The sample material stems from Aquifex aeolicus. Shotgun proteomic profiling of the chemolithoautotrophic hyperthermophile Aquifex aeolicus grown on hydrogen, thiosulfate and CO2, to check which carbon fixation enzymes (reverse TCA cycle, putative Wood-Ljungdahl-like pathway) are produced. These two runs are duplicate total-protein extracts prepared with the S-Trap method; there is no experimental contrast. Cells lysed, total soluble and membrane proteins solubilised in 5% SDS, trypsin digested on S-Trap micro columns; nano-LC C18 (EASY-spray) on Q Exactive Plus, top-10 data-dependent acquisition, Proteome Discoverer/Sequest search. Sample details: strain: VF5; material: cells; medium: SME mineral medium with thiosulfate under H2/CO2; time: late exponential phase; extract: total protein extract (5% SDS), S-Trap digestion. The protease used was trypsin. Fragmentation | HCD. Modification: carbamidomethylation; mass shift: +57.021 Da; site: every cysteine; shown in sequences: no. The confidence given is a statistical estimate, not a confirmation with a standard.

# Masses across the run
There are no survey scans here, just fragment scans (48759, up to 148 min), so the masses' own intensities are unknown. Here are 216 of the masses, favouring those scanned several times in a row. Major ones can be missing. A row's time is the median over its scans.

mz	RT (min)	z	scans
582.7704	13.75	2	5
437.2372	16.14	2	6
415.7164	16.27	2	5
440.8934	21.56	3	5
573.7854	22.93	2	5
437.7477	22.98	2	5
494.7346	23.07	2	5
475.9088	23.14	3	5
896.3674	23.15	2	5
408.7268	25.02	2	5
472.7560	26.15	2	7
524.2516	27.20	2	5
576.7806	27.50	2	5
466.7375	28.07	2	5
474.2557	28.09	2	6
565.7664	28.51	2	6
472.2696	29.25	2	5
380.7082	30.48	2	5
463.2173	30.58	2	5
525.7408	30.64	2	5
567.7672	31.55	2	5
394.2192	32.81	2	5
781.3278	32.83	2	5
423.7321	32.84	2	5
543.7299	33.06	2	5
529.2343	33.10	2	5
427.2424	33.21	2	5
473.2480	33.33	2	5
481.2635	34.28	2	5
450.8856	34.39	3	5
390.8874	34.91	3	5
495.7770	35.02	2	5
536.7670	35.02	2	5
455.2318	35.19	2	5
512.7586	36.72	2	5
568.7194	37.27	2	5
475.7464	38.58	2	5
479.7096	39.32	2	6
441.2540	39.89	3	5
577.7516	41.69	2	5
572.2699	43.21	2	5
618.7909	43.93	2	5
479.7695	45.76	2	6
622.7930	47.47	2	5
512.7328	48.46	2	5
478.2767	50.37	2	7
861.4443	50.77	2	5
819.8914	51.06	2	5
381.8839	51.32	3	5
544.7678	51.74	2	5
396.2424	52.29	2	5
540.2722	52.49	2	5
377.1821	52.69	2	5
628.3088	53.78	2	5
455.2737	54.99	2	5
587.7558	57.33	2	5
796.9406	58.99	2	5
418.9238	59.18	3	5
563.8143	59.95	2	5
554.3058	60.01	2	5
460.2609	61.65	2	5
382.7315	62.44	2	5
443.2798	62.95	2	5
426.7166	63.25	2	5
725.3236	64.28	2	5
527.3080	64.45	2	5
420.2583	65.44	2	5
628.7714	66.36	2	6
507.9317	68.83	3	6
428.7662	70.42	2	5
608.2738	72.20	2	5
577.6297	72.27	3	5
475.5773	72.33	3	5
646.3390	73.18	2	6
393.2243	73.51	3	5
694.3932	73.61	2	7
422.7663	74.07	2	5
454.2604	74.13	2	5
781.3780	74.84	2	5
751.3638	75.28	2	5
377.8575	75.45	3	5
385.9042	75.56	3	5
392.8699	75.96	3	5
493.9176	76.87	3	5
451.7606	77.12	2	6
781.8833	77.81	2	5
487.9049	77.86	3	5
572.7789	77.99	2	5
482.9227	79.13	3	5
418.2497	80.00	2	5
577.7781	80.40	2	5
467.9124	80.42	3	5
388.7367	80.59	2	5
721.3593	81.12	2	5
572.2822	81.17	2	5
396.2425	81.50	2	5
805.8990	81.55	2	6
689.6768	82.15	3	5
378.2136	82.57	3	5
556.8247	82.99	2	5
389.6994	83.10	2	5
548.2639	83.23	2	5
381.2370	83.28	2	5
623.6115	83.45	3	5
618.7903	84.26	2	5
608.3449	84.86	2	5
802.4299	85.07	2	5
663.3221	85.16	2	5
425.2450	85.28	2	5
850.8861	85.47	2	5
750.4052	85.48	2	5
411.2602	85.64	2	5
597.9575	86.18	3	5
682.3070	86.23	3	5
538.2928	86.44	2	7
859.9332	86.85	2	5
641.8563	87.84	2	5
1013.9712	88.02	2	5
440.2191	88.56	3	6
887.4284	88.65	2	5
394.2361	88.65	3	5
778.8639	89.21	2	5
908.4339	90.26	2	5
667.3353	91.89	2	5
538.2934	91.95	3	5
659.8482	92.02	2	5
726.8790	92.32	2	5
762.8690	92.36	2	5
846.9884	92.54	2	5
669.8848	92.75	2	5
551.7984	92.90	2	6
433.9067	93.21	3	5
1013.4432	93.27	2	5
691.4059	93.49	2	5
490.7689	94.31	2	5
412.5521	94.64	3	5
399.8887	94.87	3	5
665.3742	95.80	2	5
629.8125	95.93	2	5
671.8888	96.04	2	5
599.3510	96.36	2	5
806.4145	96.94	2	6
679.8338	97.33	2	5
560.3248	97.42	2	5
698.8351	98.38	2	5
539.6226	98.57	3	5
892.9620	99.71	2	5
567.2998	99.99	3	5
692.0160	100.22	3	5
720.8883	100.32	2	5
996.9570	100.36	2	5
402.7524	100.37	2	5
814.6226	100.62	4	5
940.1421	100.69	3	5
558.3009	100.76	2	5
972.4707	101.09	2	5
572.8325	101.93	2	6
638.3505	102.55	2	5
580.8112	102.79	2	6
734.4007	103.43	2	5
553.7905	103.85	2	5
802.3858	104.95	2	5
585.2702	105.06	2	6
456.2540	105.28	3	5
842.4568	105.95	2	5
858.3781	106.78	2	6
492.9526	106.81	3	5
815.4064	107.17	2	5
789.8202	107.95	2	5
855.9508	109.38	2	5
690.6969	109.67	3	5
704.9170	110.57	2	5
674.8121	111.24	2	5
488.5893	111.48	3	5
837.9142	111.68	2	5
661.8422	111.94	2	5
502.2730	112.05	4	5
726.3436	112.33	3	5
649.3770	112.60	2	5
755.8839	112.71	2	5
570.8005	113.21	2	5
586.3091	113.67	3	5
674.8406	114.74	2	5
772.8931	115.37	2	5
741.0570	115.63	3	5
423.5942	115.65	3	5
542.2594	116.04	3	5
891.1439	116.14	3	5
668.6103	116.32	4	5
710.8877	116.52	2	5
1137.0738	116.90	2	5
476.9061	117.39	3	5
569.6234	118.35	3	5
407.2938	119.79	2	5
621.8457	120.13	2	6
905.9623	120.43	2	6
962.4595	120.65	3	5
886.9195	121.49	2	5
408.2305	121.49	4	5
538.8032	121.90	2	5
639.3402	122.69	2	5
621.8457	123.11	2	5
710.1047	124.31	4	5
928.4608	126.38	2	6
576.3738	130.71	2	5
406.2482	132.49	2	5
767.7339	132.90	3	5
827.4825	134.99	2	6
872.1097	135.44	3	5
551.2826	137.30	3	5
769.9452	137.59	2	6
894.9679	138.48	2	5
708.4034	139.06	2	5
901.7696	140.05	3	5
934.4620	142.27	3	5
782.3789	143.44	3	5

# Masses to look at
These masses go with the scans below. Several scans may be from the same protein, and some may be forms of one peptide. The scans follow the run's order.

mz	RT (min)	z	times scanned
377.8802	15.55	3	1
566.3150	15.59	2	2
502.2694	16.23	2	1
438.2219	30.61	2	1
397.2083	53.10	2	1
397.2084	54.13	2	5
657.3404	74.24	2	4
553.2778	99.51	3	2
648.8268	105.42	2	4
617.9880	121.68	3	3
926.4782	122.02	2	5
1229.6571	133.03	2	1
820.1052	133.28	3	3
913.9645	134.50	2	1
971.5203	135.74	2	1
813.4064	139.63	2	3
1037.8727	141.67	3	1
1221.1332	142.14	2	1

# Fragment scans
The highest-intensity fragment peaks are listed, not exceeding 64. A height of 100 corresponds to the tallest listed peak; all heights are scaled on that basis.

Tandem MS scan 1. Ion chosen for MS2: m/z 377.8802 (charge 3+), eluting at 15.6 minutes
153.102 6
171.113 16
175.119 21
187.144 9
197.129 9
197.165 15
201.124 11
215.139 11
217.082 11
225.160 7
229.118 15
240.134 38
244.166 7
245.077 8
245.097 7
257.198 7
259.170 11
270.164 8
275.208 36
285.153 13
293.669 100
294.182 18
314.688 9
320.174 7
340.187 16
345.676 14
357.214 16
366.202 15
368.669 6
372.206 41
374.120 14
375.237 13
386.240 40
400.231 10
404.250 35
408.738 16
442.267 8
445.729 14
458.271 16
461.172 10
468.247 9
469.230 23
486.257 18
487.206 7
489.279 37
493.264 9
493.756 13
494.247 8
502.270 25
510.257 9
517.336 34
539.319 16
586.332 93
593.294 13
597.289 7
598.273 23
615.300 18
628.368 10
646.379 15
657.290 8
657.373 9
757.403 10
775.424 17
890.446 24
Rank 1: KLDEELEKK
Reliability: 0.99
From: ATP synthase subunit alpha (atpA, O66907)
Ion assignments: 372.206 precursor-NH3 3+ | 386.240 y3-H2O | 275.208 y2 | 404.250 y3 | 517.336 y4 | 502.270 y8 2+ | 890.446 y7 | 598.273 b5-NH3 | 469.230 b4-NH3 | 486.257 b4 | 615.300 b5 | 775.424 y6 | 357.214 b3 | 340.187 b3-NH3 | 229.118 int(LD) | 646.379 y5 | 445.729 y7 2+ | 374.120 int(DEE) | 493.756 y8-NH3 2+ | 217.082 int(DE-CO) | 259.170 y4 2+ | 201.124 int(LD-CO) | 628.368 y5-H2O | 757.403 y6-H2O | 314.688 y5-H2O 2+ | 493.264 b8 2+ | 468.247 b4-H2O | 245.077 int(DE) | 257.198 y2-H2O | 225.160 b2-NH3 | 487.206 int(LDEE) | 597.289 b5-H2O
Another precursor seems to contribute: VAPNSIR, 2+, precursor 378.72. Ions: 171.113 b2 | 175.119 y1 | 375.237 y3 | 489.279 y4 | 586.332 y5 | 657.373 y6

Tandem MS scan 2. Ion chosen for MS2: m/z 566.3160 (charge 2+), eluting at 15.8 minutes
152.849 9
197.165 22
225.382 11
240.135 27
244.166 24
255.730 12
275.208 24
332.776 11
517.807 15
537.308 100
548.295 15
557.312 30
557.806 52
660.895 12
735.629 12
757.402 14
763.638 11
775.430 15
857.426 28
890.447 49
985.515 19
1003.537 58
Same neutral mass as scan 1, in a different charge state and at about the same time. Shared peaks include that scan's y2, y6 and y7.
Rank 1: KLDEELEKK
Reliability: 0.99
From: ATP synthase subunit alpha (atpA, O66907)
Ion assignments: 1003.537 y8 | 557.806 precursor-NH3 2+ | 890.447 y7 | 557.312 precursor-H2O 2+ | 857.426 b7 | 275.208 y2 | 985.515 b8 | 775.430 y6 | 757.402 y6-H2O

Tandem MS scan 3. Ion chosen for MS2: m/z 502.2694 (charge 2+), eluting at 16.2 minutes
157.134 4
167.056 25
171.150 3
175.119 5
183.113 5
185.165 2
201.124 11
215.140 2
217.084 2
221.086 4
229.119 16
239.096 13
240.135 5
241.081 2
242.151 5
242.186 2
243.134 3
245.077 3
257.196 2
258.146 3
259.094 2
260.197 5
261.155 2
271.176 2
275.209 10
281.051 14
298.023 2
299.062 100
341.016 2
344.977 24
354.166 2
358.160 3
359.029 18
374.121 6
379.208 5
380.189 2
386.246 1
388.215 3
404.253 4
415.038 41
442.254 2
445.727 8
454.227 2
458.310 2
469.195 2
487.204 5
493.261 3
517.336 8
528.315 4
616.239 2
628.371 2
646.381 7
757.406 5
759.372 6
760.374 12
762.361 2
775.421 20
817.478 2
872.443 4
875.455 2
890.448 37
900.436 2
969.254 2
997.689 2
Compared with scan 2, the neutral mass is about 128.09 Da lighter. The peaks in common include that scan's y2, y6 and y7.
Rank 1: LDEELEKK
Reliability: 0.99
From: ATP synthase subunit alpha (atpA, O66907)
Ion assignments: 890.448 y7 | 775.421 y6 | 229.119 b2 | 201.124 a2 | 275.209 y2 | 517.336 y4 | 445.727 y7 2+ | 646.381 y5 | 374.121 int(DEE) | 379.208 y6-H2O 2+ | 487.204 b4 | 757.406 y6-H2O | 872.443 y7-H2O | 404.253 y3 | 358.160 b3 | 388.215 y6 2+ | 493.261 precursor-H2O 2+ | 469.195 b4-H2O | 257.196 y2-H2O | 628.371 y5-H2O | 386.246 y3-H2O

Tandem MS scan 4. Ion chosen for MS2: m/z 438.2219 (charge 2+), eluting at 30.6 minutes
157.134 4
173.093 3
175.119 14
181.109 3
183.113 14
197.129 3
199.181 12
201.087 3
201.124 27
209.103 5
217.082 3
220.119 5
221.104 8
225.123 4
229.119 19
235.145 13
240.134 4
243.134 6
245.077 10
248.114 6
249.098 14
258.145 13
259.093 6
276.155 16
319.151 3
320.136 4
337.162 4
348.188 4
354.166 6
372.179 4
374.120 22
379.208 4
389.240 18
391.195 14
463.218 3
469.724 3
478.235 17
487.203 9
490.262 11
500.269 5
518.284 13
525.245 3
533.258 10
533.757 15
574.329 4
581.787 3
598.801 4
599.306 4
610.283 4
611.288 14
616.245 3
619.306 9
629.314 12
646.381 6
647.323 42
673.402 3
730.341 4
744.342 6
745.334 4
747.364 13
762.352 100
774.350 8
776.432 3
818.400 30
Compared with scan 3, the neutral mass is about 128.10 Da lighter. The peaks in common include that scan's b2 and b4. Moved by the same mass: that scan's y3 to 276.155 (y2 here), y4 to 389.240 (y3 here), y5 to 518.284 (y4 here), y6 to 647.323 (y5 here), y7 to 762.352 (y6 here).
Rank 1: LDEELEK
Reliability: 0.99
From: ATP synthase subunit alpha (atpA, O66907)
Ion assignments: 762.352 y6 | 647.323 y5 | 201.124 a2 | 374.120 int(DEE) | 229.119 b2 | 389.240 y3 | 276.155 y2 | 518.284 y4 | 258.145 y2-H2O | 629.314 y5-H2O | 245.077 int(DE) | 487.203 b4 | 259.093 int(EE) | 243.134 int(EL) | 744.342 y6-H2O | 354.166 int(EEL-H2O) | 500.269 y4-H2O | 372.179 int(EEL) | 225.123 int(EL-H2O) | 217.082 int(DE-CO)
Another precursor seems to contribute: ILQHAQEVSER, 3+, precursor 437.23. Ions: 175.119 y1 | 391.195 y3 | 490.262 y4 | 619.306 y5 | 747.364 y6 | 818.400 y7

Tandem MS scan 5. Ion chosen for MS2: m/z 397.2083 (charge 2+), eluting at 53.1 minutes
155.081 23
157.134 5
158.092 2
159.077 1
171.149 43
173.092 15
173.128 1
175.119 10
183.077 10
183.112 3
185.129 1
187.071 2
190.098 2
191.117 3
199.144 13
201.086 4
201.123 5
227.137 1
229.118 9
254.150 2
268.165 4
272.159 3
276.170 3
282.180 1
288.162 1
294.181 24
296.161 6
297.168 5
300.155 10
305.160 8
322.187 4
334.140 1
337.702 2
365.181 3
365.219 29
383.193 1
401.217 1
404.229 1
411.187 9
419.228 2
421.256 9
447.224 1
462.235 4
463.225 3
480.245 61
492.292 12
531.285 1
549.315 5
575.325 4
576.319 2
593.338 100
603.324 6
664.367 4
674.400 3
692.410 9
Rank 1: EALDAFK
Reliability: 0.99
From: ATP synthase subunit alpha (atpA, O66907)
Ion assignments: 480.245 y4 | 365.219 y3 | 294.181 y2 | 173.092 a2 | 300.155 int(ALD) | 183.077 b2-H2O | 411.187 b4-H2O | 229.118 int(LD) | 296.161 b3-H2O | 201.123 int(LD-CO) | 297.168 y5 2+ | 157.134 int(AL-CO) | 462.235 y4-H2O | 664.367 y6 | 201.086 b2 | 276.170 y2-H2O | 187.071 int(DA) | 159.077 int(DA-CO) | 288.162 y5-H2O 2+ | 185.129 int(AL) | 334.140 int(DAF) | 447.224 int(LDAF)
Another precursor seems to contribute: VVTAVFR, 2+, precursor 396.24. Ions: 175.119 y1 | 199.144 b2 | 322.187 y2 | 421.256 y3 | 492.292 y4 | 593.338 y5 | 692.410 y6

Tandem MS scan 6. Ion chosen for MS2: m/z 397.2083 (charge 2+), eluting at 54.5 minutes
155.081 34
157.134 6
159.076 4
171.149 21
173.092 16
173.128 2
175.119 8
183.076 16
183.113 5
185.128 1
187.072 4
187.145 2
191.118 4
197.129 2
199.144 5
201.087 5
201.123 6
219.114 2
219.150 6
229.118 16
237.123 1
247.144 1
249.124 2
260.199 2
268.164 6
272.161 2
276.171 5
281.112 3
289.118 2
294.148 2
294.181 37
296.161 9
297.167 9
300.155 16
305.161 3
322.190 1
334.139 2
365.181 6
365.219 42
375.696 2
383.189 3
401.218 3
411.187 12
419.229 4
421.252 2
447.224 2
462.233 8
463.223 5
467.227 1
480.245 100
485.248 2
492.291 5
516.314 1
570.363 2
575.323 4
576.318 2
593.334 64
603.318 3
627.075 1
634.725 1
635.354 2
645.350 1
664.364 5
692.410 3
The same precursor as scan 5. Shared peaks include that scan's b2, y2, y3, y4, y5 2+ and y6.
Rank 1: EALDAFK
Reliability: 0.99
From: ATP synthase subunit alpha (atpA, O66907)
Ion assignments: 480.245 y4 | 593.334 y5 | 365.219 y3 | 294.181 y2 | 300.155 int(ALD) | 229.118 int(LD) | 183.076 b2-H2O | 173.092 a2 | 411.187 b4-H2O | 297.167 y5 2+ | 296.161 b3-H2O | 462.233 y4-H2O | 157.134 int(AL-CO) | 201.123 int(LD-CO) | 664.364 y6 | 276.171 y2-H2O | 463.223 y4-NH3 | 201.087 b2 | 191.118 int(AF-CO) | 187.072 int(DA) | 575.323 y5-H2O | 159.076 int(DA-CO) | 334.139 int(DAF) | 219.114 int(AF) | 447.224 int(LDAF) | 185.128 int(AL)

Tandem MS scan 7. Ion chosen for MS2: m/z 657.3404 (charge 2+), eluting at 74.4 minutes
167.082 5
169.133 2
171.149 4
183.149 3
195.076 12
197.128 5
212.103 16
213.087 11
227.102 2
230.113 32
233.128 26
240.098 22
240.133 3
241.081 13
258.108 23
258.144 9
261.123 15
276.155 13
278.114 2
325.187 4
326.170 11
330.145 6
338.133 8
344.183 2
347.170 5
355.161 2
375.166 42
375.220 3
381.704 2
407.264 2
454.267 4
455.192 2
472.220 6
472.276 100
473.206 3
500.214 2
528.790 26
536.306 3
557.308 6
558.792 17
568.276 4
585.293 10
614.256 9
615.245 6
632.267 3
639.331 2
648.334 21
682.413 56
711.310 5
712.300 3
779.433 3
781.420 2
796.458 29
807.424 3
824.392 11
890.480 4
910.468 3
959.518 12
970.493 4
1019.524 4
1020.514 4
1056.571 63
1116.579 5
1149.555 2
Rank 1: QEPYNPIPVEK
Reliability: 0.99
From: ATP synthase subunit alpha (atpA, O66907)
Ion assignments: 472.276 y4 | 1056.571 y9 | 682.413 y6 | 375.166 int(PYN) | 230.113 a2 | 796.458 y7 | 233.128 int(PY-CO) | 528.790 y9 2+ | 258.108 b2 | 240.098 b2-H2O | 648.334 precursor-H2O 2+ | 212.103 int(NP) | 261.123 int(PY) | 276.155 y2 | 241.081 b2-NH3 | 959.518 y8 | 824.392 b7-H2O | 326.170 int(PVE) | 258.144 y2-H2O | 614.256 b5-H2O | 338.133 b3-NH3 | 615.245 b5-NH3 | 472.220 int(PYNP) | 197.128 int(PV) | 711.310 b6-H2O | 454.267 y4-H2O | 1020.514 b9-H2O | 325.187 int(NPI) | 712.300 b6-NH3 | 375.220 y3 | 779.433 y7-NH3 | 536.306 int(PIPVE) | 632.267 b5 | 1149.555 b10-H2O | 227.102 int(EP) | 407.264 int(PIPV) | 355.161 b3 | 500.214 b4-H2O | 169.133 int(PV-CO) | 278.114 int(YN)

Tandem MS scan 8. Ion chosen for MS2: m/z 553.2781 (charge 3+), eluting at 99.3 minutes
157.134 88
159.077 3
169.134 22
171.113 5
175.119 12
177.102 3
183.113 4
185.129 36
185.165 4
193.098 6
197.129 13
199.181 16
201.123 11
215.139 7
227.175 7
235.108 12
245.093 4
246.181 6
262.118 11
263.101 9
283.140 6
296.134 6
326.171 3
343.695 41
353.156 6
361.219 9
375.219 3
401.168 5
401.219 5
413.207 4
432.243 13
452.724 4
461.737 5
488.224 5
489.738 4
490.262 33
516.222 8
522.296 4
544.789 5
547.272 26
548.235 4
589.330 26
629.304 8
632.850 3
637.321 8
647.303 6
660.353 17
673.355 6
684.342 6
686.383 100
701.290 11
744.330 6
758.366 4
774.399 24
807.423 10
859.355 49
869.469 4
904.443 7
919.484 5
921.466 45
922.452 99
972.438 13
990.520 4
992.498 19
Rank 1: GTHGYLDDIPVESVR
Reliability: 0.99
From: ATP synthase subunit alpha (atpA, O66907)
Ion assignments: 686.383 y6 | 859.355 b8 | 343.695 y6 2+ | 490.262 y4 | 547.272 precursor-H2O 3+ | 589.330 y5 | 972.438 b9 | 175.119 y1 | 361.219 y3 | 629.304 b6 | 516.222 b5 | 353.156 b4 | 744.330 b7 | 296.134 b3 | 488.224 a5 | 326.171 int(DIP) | 159.077 b2

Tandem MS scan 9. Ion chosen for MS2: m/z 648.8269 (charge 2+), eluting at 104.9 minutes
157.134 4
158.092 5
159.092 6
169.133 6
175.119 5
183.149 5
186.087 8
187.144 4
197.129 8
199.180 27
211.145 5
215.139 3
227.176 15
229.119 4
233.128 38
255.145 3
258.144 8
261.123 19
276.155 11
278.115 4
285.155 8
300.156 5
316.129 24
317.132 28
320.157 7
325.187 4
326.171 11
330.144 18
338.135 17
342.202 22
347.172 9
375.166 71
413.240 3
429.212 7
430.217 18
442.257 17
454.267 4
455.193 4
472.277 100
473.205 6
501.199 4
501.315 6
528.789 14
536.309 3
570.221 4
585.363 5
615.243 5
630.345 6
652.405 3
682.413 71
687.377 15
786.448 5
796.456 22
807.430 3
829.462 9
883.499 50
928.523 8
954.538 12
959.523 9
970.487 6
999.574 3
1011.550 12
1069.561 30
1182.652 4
Compared with scan 7, this peptide measures about 17.03 Da lighter. The peaks in common include scan 7's y2, y4, y6, y7, y8 and y9 2+. Moved by the same mass: that scan's b3 to 338.135, b5 to 615.243.
Rank 1: [-17.0265]-QEPYNPIPVEK
Reliability: 0.99
From: ATP synthase subunit alpha (atpA, O66907)
Ion assignments: 472.277 y4 | 682.413 y6 | 375.166 int(PYN) | 796.456 y7 | 338.135 b3 | 528.789 y9 2+ | 276.155 y2 | 326.171 int(PVE) | 959.523 y8 | 258.144 y2-H2O | 473.205 a4 | 585.363 y5 | 615.243 b5 | 501.199 b4 | 454.267 y4-H2O | 325.187 int(NPI) | 536.309 int(PIPVE)

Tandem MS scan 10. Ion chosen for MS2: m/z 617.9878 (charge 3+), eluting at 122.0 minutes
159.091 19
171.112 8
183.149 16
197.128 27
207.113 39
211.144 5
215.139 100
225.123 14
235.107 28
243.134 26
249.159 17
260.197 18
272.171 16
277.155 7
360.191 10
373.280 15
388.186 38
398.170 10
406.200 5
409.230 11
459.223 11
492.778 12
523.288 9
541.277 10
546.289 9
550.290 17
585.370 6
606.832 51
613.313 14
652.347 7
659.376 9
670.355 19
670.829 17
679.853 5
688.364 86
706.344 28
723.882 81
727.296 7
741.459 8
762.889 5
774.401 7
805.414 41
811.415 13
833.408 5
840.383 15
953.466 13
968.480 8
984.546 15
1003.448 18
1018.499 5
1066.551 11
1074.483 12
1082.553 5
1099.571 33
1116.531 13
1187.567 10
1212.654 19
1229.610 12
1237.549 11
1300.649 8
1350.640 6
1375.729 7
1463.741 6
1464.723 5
Rank 1: ELYAYLDNERPDILK
Reliability: 0.99
From: ATP synthase subunit alpha (atpA, O66907)
Ion assignments: 215.139 a2 | 688.364 y11 2+ | 723.882 y12 2+ | 606.832 y10 2+ | 805.414 y13 2+ | 207.113 int(YA-CO) | 388.186 b3-H2O | 1099.571 y9 | 235.107 int(YA) | 243.134 b2 | 1212.654 y10 | 260.197 y2 | 249.159 int(LY-CO) | 550.290 y9 2+ | 984.546 y8 | 373.280 y3 | 225.123 b2-H2O | 492.778 y8 2+ | 459.223 b4-H2O | 398.170 int(YAY) | 741.459 y6 | 1375.729 y11 | 277.155 int(LY) | 679.853 y11-NH3 2+ | 1082.553 y9-NH3 | 406.200 b3

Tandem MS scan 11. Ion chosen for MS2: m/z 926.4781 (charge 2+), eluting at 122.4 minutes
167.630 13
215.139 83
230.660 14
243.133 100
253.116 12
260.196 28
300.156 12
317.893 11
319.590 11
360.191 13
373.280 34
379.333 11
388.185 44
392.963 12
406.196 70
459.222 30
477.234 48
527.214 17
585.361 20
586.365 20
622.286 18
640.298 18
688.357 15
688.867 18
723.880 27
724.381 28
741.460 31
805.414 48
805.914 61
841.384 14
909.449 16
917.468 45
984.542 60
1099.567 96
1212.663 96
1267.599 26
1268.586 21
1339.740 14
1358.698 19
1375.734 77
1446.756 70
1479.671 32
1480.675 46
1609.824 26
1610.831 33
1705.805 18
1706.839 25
The same neutral mass as scan 10, in a different charge state and at about the same time. The peaks in common include scan 10's y6, y8, y9, y10, y11, y11 2+, y12 2+ and y13 2+.
Rank 1: ELYAYLDNERPDILK
Reliability: 0.99
From: ATP synthase subunit alpha (atpA, O66907)
Ion assignments: 243.133 b2 | 1212.663 y10 | 1099.567 y9 | 215.139 a2 | 1375.734 y11 | 1446.756 y12 | 406.196 b3 | 805.914 y13 2+ iso1 | 984.542 y8 | 477.234 b4 | 805.414 y13 2+ | 1480.675 b12 iso1 | 917.468 precursor-H2O 2+ | 388.185 b3-H2O | 373.280 y3 | 1610.831 y13 iso1 | 1479.671 b12 | 741.460 y6 | 459.222 b4-H2O | 260.196 y2 | 724.381 y12 2+ iso1 | 723.880 y12 2+ | 1267.599 b10 | 1609.824 y13 | 585.361 y5 | 1358.698 y11-NH3 | 640.298 b5 | 622.286 b5-H2O | 688.357 y11 2+

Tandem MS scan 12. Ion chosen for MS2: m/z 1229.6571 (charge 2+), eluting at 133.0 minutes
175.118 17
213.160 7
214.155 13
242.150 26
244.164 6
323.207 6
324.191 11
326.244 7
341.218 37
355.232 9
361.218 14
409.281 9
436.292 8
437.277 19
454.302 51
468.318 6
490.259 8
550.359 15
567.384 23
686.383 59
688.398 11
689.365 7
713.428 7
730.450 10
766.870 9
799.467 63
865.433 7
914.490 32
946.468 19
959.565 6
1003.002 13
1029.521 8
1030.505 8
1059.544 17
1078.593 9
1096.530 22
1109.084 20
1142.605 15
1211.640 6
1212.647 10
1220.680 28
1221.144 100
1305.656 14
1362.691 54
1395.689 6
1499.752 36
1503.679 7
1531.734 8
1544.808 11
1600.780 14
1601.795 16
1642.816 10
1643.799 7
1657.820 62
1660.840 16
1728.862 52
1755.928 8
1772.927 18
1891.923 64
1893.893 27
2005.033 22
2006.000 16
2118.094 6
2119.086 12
Against scan 8, this peptide measures about 800.49 Da heavier. Shared peaks include scan 8's y1, y3, y4 and y6. Moved by the same mass: that scan's b2 to 959.565 (b9 here), b7 to 1544.808 (b14 here), b9 to 1772.927 (b16 here).
Rank 1: QIVLIYAGTHGYLDDIPVESVR
Reliability: 0.99
From: ATP synthase subunit alpha (atpA, O66907)
Ion assignments: 1221.144 precursor-NH3 2+ | 1891.923 y17 | 799.467 y7 | 1657.820 y15 | 686.383 y6 | 1362.691 y12 | 1728.862 y16 | 454.302 b4 | 341.218 b3 | 1499.752 y13 | 914.490 y8 | 242.150 b2 | 567.384 b5 | 2005.033 y18 | 1109.084 y20 2+ | 437.277 b4-NH3 | 946.468 y17 2+ | 1772.927 b16 | 175.118 y1 | 1059.544 y19 2+ | 1601.795 y14 iso1 | 1142.605 y10 | 550.359 b5-NH3 | 1305.656 y11 | 361.218 y3 | 1600.780 y14 | 214.155 a2 | 1003.002 y18 2+ | 2119.086 y19 iso1 | 324.191 b3-NH3 | 1544.808 b14 | 730.450 b6 | 1642.816 b15-NH3 | 1078.593 b10-H2O | 1029.521 y9 | 490.259 y4 | 436.292 b4-H2O | 326.244 int(IVL) | 213.160 int(IV) | 713.428 b6-NH3 | 2118.094 y19 | 323.207 b3-H2O | 959.565 b9

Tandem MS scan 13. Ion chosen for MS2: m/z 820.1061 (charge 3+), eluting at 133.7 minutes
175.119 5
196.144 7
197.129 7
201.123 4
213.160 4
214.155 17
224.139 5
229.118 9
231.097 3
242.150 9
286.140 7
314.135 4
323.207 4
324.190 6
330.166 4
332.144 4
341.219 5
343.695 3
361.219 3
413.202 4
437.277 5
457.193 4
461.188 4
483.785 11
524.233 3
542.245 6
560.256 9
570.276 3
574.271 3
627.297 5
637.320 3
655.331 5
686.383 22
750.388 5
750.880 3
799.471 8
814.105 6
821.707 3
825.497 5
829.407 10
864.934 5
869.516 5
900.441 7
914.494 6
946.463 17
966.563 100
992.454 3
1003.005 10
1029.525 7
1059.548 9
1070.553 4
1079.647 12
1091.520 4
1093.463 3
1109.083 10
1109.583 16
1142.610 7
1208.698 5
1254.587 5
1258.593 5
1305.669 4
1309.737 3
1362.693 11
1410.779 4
The same neutral mass as scan 12, in a different charge state. Recurring here: scan 12's y9, y10, y11, y12, y17 2+, y18 2+, y19 2+ and y20 2+.
Rank 1: QIVLIYAGTHGYLDDIPVESVR
Reliability: 0.99
From: ATP synthase subunit alpha (atpA, O66907)
Ion assignments: 686.383 y6 | 946.463 y17 2+ | 214.155 a2 | 1109.583 y20 2+ iso1 | 1362.693 y12 | 1109.083 y20 2+ | 1003.005 y18 2+ | 829.407 y15 2+ | 1059.548 y19 2+ | 242.150 b2 | 799.471 y7 | 1142.610 y10 | 1029.525 y9 | 324.190 b3-NH3 | 914.494 y8 | 814.105 precursor-H2O 3+ | 175.119 y1 | 864.934 y16 2+ | 437.277 b4-NH3 | 224.139 b2-H2O | 341.219 b3 | 323.207 b3-H2O | 1305.669 y11 | 413.202 int(PVES) | 343.695 y6 2+ | 361.219 y3

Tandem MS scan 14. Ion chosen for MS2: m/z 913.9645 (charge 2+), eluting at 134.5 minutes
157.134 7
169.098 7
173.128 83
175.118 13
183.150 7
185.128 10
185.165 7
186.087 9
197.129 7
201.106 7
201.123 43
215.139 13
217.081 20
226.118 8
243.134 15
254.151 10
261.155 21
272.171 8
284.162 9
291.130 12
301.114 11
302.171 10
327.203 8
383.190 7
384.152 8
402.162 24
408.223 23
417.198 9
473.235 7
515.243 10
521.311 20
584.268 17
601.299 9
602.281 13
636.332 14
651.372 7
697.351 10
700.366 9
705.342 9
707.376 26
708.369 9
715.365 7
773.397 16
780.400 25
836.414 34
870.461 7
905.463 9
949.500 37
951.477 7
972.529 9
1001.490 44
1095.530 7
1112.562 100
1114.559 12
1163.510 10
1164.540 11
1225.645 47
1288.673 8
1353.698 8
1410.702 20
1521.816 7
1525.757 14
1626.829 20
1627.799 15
Rank 1: SITDGQIYLEADLFNK
Reliability: 0.99
From: ATP synthase subunit alpha (atpA, O66907)
Ion assignments: 1112.562 y9 | 173.128 a2 | 1225.645 y10 | 201.123 b2 | 949.500 y8 | 836.414 y7 | 707.376 y6 | 402.162 int(TDGQ) | 408.223 y3 | 261.155 y2 | 521.311 y4 | 217.081 int(TD) | 584.268 b6-H2O | 243.134 int(LE) | 636.332 y5 | 1525.757 y13 | 602.281 b6 | 215.139 int(IT) | 301.114 int(DGQ) | 302.171 b3 | 697.351 b7-H2O | 417.198 b4 | 284.162 b3-H2O | 186.087 int(GQ) | 905.463 precursor-NH3 2+ | 1353.698 y11 | 870.461 y15 2+ | 715.365 b7 | 197.129 int(IT-H2O) | 1095.530 y9-NH3

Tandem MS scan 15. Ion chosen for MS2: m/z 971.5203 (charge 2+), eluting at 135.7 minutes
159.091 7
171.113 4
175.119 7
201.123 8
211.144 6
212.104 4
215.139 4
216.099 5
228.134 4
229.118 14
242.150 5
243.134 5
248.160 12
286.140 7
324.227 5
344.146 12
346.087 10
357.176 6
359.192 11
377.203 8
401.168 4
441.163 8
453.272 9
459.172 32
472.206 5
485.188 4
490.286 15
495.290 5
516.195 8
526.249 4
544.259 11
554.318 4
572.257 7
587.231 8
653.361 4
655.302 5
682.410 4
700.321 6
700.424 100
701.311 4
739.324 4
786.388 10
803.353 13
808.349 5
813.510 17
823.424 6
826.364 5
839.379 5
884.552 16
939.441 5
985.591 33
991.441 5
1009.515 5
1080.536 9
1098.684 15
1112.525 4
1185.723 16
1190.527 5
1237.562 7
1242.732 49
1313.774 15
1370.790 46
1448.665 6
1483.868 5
Rank 1: LN[+0.9840]DDLGAGSLTALPIIETK
Reliability: 0.98
From: ATP synthase subunit alpha (atpA, O66907)
Ion assignments: 700.424 y6 | 1242.732 y12 | 1370.790 y14 | 985.591 y9 | 459.172 b4 | 813.510 y7 | 884.552 y8 | 1185.723 y11 | 1313.774 y13 | 490.286 y4 | 1098.684 y10 | 229.118 b2 | 248.160 y2 | 344.146 b3 | 359.192 y3-H2O | 544.259 a5 | 346.087 int(N[+0.9840]DD) | 453.272 int(PIIE) | 377.203 y3 | 441.163 b4-H2O | 201.123 a2 | 572.257 b5 | 286.140 int(DLG) | 700.321 b7 | 357.176 int(DLGA) | 211.144 int(LP) | 1483.868 y15 | 243.134 int(IE) | 242.150 int(LGA) | 939.441 b10-H2O | 216.099 int(AGS) | 826.364 b9-H2O | 324.227 int(LPI) | 682.410 y6-H2O | 215.139 int(LT) | 554.318 int(PIIET) | 1112.525 b12-NH3 | 171.113 int(LG) | 401.168 int(DDLG) | 739.324 b8-H2O

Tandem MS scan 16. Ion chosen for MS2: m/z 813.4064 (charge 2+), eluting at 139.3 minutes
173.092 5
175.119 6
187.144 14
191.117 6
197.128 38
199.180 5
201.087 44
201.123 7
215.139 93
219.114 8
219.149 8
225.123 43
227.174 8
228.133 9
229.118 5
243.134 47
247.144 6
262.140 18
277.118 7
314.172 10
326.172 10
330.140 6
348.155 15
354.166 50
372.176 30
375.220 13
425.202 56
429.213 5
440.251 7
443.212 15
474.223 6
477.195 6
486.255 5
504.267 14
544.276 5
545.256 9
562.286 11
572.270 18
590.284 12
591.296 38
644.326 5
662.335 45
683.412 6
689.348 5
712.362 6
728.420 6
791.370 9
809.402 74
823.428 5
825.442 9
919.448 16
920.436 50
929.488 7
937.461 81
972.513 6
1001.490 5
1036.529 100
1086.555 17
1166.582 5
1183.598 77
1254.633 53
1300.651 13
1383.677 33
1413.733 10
Rank 1: ELEAFVQFASELDK
Reliability: 0.99
From: ATP synthase subunit alpha (atpA, O66907)
Ion assignments: 1036.529 y9 | 215.139 a2 | 937.461 y8 | 1183.598 y10 | 809.402 y7 | 425.202 b4-H2O | 1254.633 y11 | 920.436 y8-NH3 | 354.166 b3-H2O | 243.134 b2 | 662.335 y6 | 201.087 int(EA) | 225.123 b2-H2O | 591.296 y5 | 1383.677 y12 | 372.176 b3 | 262.140 y2 | 572.270 b5-H2O | 919.448 y8-H2O | 443.212 b4 | 348.155 int(EAF) | 504.267 y4 | 375.220 y3 | 590.284 b5 | 562.286 a5 | 314.172 int(LEA) | 228.133 int(VQ) | 219.114 int(AF) | 219.149 int(FV-CO) | 201.123 int(LD-CO) | 191.117 int(AF-CO) | 247.144 int(FV) | 229.118 int(LD) | 689.348 b6 | 486.255 y4-H2O | 173.092 int(EA-CO) | 644.326 y6-H2O

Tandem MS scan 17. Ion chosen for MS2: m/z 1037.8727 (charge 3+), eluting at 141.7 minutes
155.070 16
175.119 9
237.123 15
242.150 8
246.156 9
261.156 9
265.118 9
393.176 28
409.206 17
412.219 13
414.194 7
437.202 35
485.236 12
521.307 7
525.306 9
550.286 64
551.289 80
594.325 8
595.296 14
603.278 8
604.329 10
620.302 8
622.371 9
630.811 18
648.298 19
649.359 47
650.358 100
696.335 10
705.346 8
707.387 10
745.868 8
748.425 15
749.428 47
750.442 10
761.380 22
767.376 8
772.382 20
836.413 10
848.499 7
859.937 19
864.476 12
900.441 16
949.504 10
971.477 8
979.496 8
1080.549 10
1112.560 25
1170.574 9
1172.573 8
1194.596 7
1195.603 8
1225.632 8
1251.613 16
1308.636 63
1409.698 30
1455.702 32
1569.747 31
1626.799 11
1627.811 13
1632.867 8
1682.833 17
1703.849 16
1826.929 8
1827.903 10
Compared with scan 14, this peptide measures about 1284.68 Da heavier. Recurring here: scan 14's y2, y4, y7, y8, y9 and y10.
Rank 1: AGDVAAYIPTNVISITDGQIYLEADLFNK
Reliability: 0.90
From: ATP synthase subunit alpha (atpA, O66907)
Ion assignments: 1112.560 y9 | 761.380 b8 | 648.298 b7 | 1627.811 y14 iso1 | 485.236 b6 | 1626.799 y14 | 949.504 y8 | 836.413 y7 | 604.329 y10-H2O 2+ | 261.156 y2 | 1225.632 y10 | 1826.929 y16 | 521.307 y4 | 414.194 b5
Another precursor seems to contribute: TYQLNFGGNTDFLNMLAR, 2+, precursor 1038.00. Ions: 175.119 y1 | 246.156 y2 | 265.118 b2 | 393.176 b3 | 620.302 b5 | 767.376 b6 | 864.476 y7 | 979.496 y8 | 1080.549 y9 | 1194.596 y10 | 1251.613 y11 | 1308.636 y12 | 1455.702 y13 | 1569.747 y14 | 1682.833 y15

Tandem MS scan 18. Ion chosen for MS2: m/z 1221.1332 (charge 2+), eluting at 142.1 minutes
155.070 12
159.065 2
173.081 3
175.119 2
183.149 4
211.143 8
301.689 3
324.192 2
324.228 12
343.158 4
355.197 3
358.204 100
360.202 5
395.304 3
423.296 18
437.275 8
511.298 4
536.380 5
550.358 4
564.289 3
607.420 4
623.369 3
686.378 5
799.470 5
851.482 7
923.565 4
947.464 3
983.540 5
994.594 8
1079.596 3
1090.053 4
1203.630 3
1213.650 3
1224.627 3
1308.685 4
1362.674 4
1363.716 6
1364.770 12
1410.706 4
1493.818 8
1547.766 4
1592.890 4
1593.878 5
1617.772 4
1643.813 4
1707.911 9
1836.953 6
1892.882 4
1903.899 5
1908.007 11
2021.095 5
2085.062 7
Compared with scan 13, the neutral mass is about 17.04 Da lighter. Recurring here: that scan's y1, y6, y7 and y12.
Rank 1: [-17.0265]-QIVLIYAGTHGYLDDIPVESVR
Reliability: 0.90
From: ATP synthase subunit alpha (atpA, O66907)
Ion assignments: 437.275 b4 | 799.470 y7 | 686.378 y6 | 550.358 b5 | 1362.674 y12 | 1079.596 b10 | 175.119 y1 | 324.192 b3

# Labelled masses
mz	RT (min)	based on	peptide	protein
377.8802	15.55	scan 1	KLDEELEKK	atpA
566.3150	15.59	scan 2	KLDEELEKK	atpA
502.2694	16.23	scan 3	LDEELEKK	atpA
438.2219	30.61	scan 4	LDEELEK	atpA
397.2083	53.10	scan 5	EALDAFK	atpA
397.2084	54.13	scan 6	EALDAFK	atpA
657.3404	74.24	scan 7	QEPYNPIPVEK	atpA
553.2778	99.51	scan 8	GTHGYLDDIPVESVR	atpA
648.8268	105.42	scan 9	[-17.0265]-QEPYNPIPVEK	atpA
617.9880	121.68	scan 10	ELYAYLDNERPDILK	atpA
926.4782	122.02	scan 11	ELYAYLDNERPDILK	atpA
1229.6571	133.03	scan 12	QIVLIYAGTHGYLDDIPVESVR	atpA
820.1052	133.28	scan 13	QIVLIYAGTHGYLDDIPVESVR	atpA
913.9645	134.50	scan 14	SITDGQIYLEADLFNK	atpA
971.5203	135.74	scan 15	LN[+0.9840]DDLGAGSLTALPIIETK	atpA
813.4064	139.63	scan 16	ELEAFVQFASELDK	atpA
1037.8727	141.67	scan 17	AGDVAAYIPTNVISITDGQIYLEADLFNK	atpA
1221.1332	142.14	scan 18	[-17.0265]-QIVLIYAGTHGYLDDIPVESVR	atpA

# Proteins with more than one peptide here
- Scans 1, 2, 3, 4, 5, 6, 7, 8, 9, 10, 11, 12, 13, 14, 15, 16, 17 and 18: 12 peptides of ATP synthase subunit alpha (atpA, O66907). These scans cover residues 305-352, 392-405, 423-455, 460-474, 481-489 and 492-498 of its 503 residues.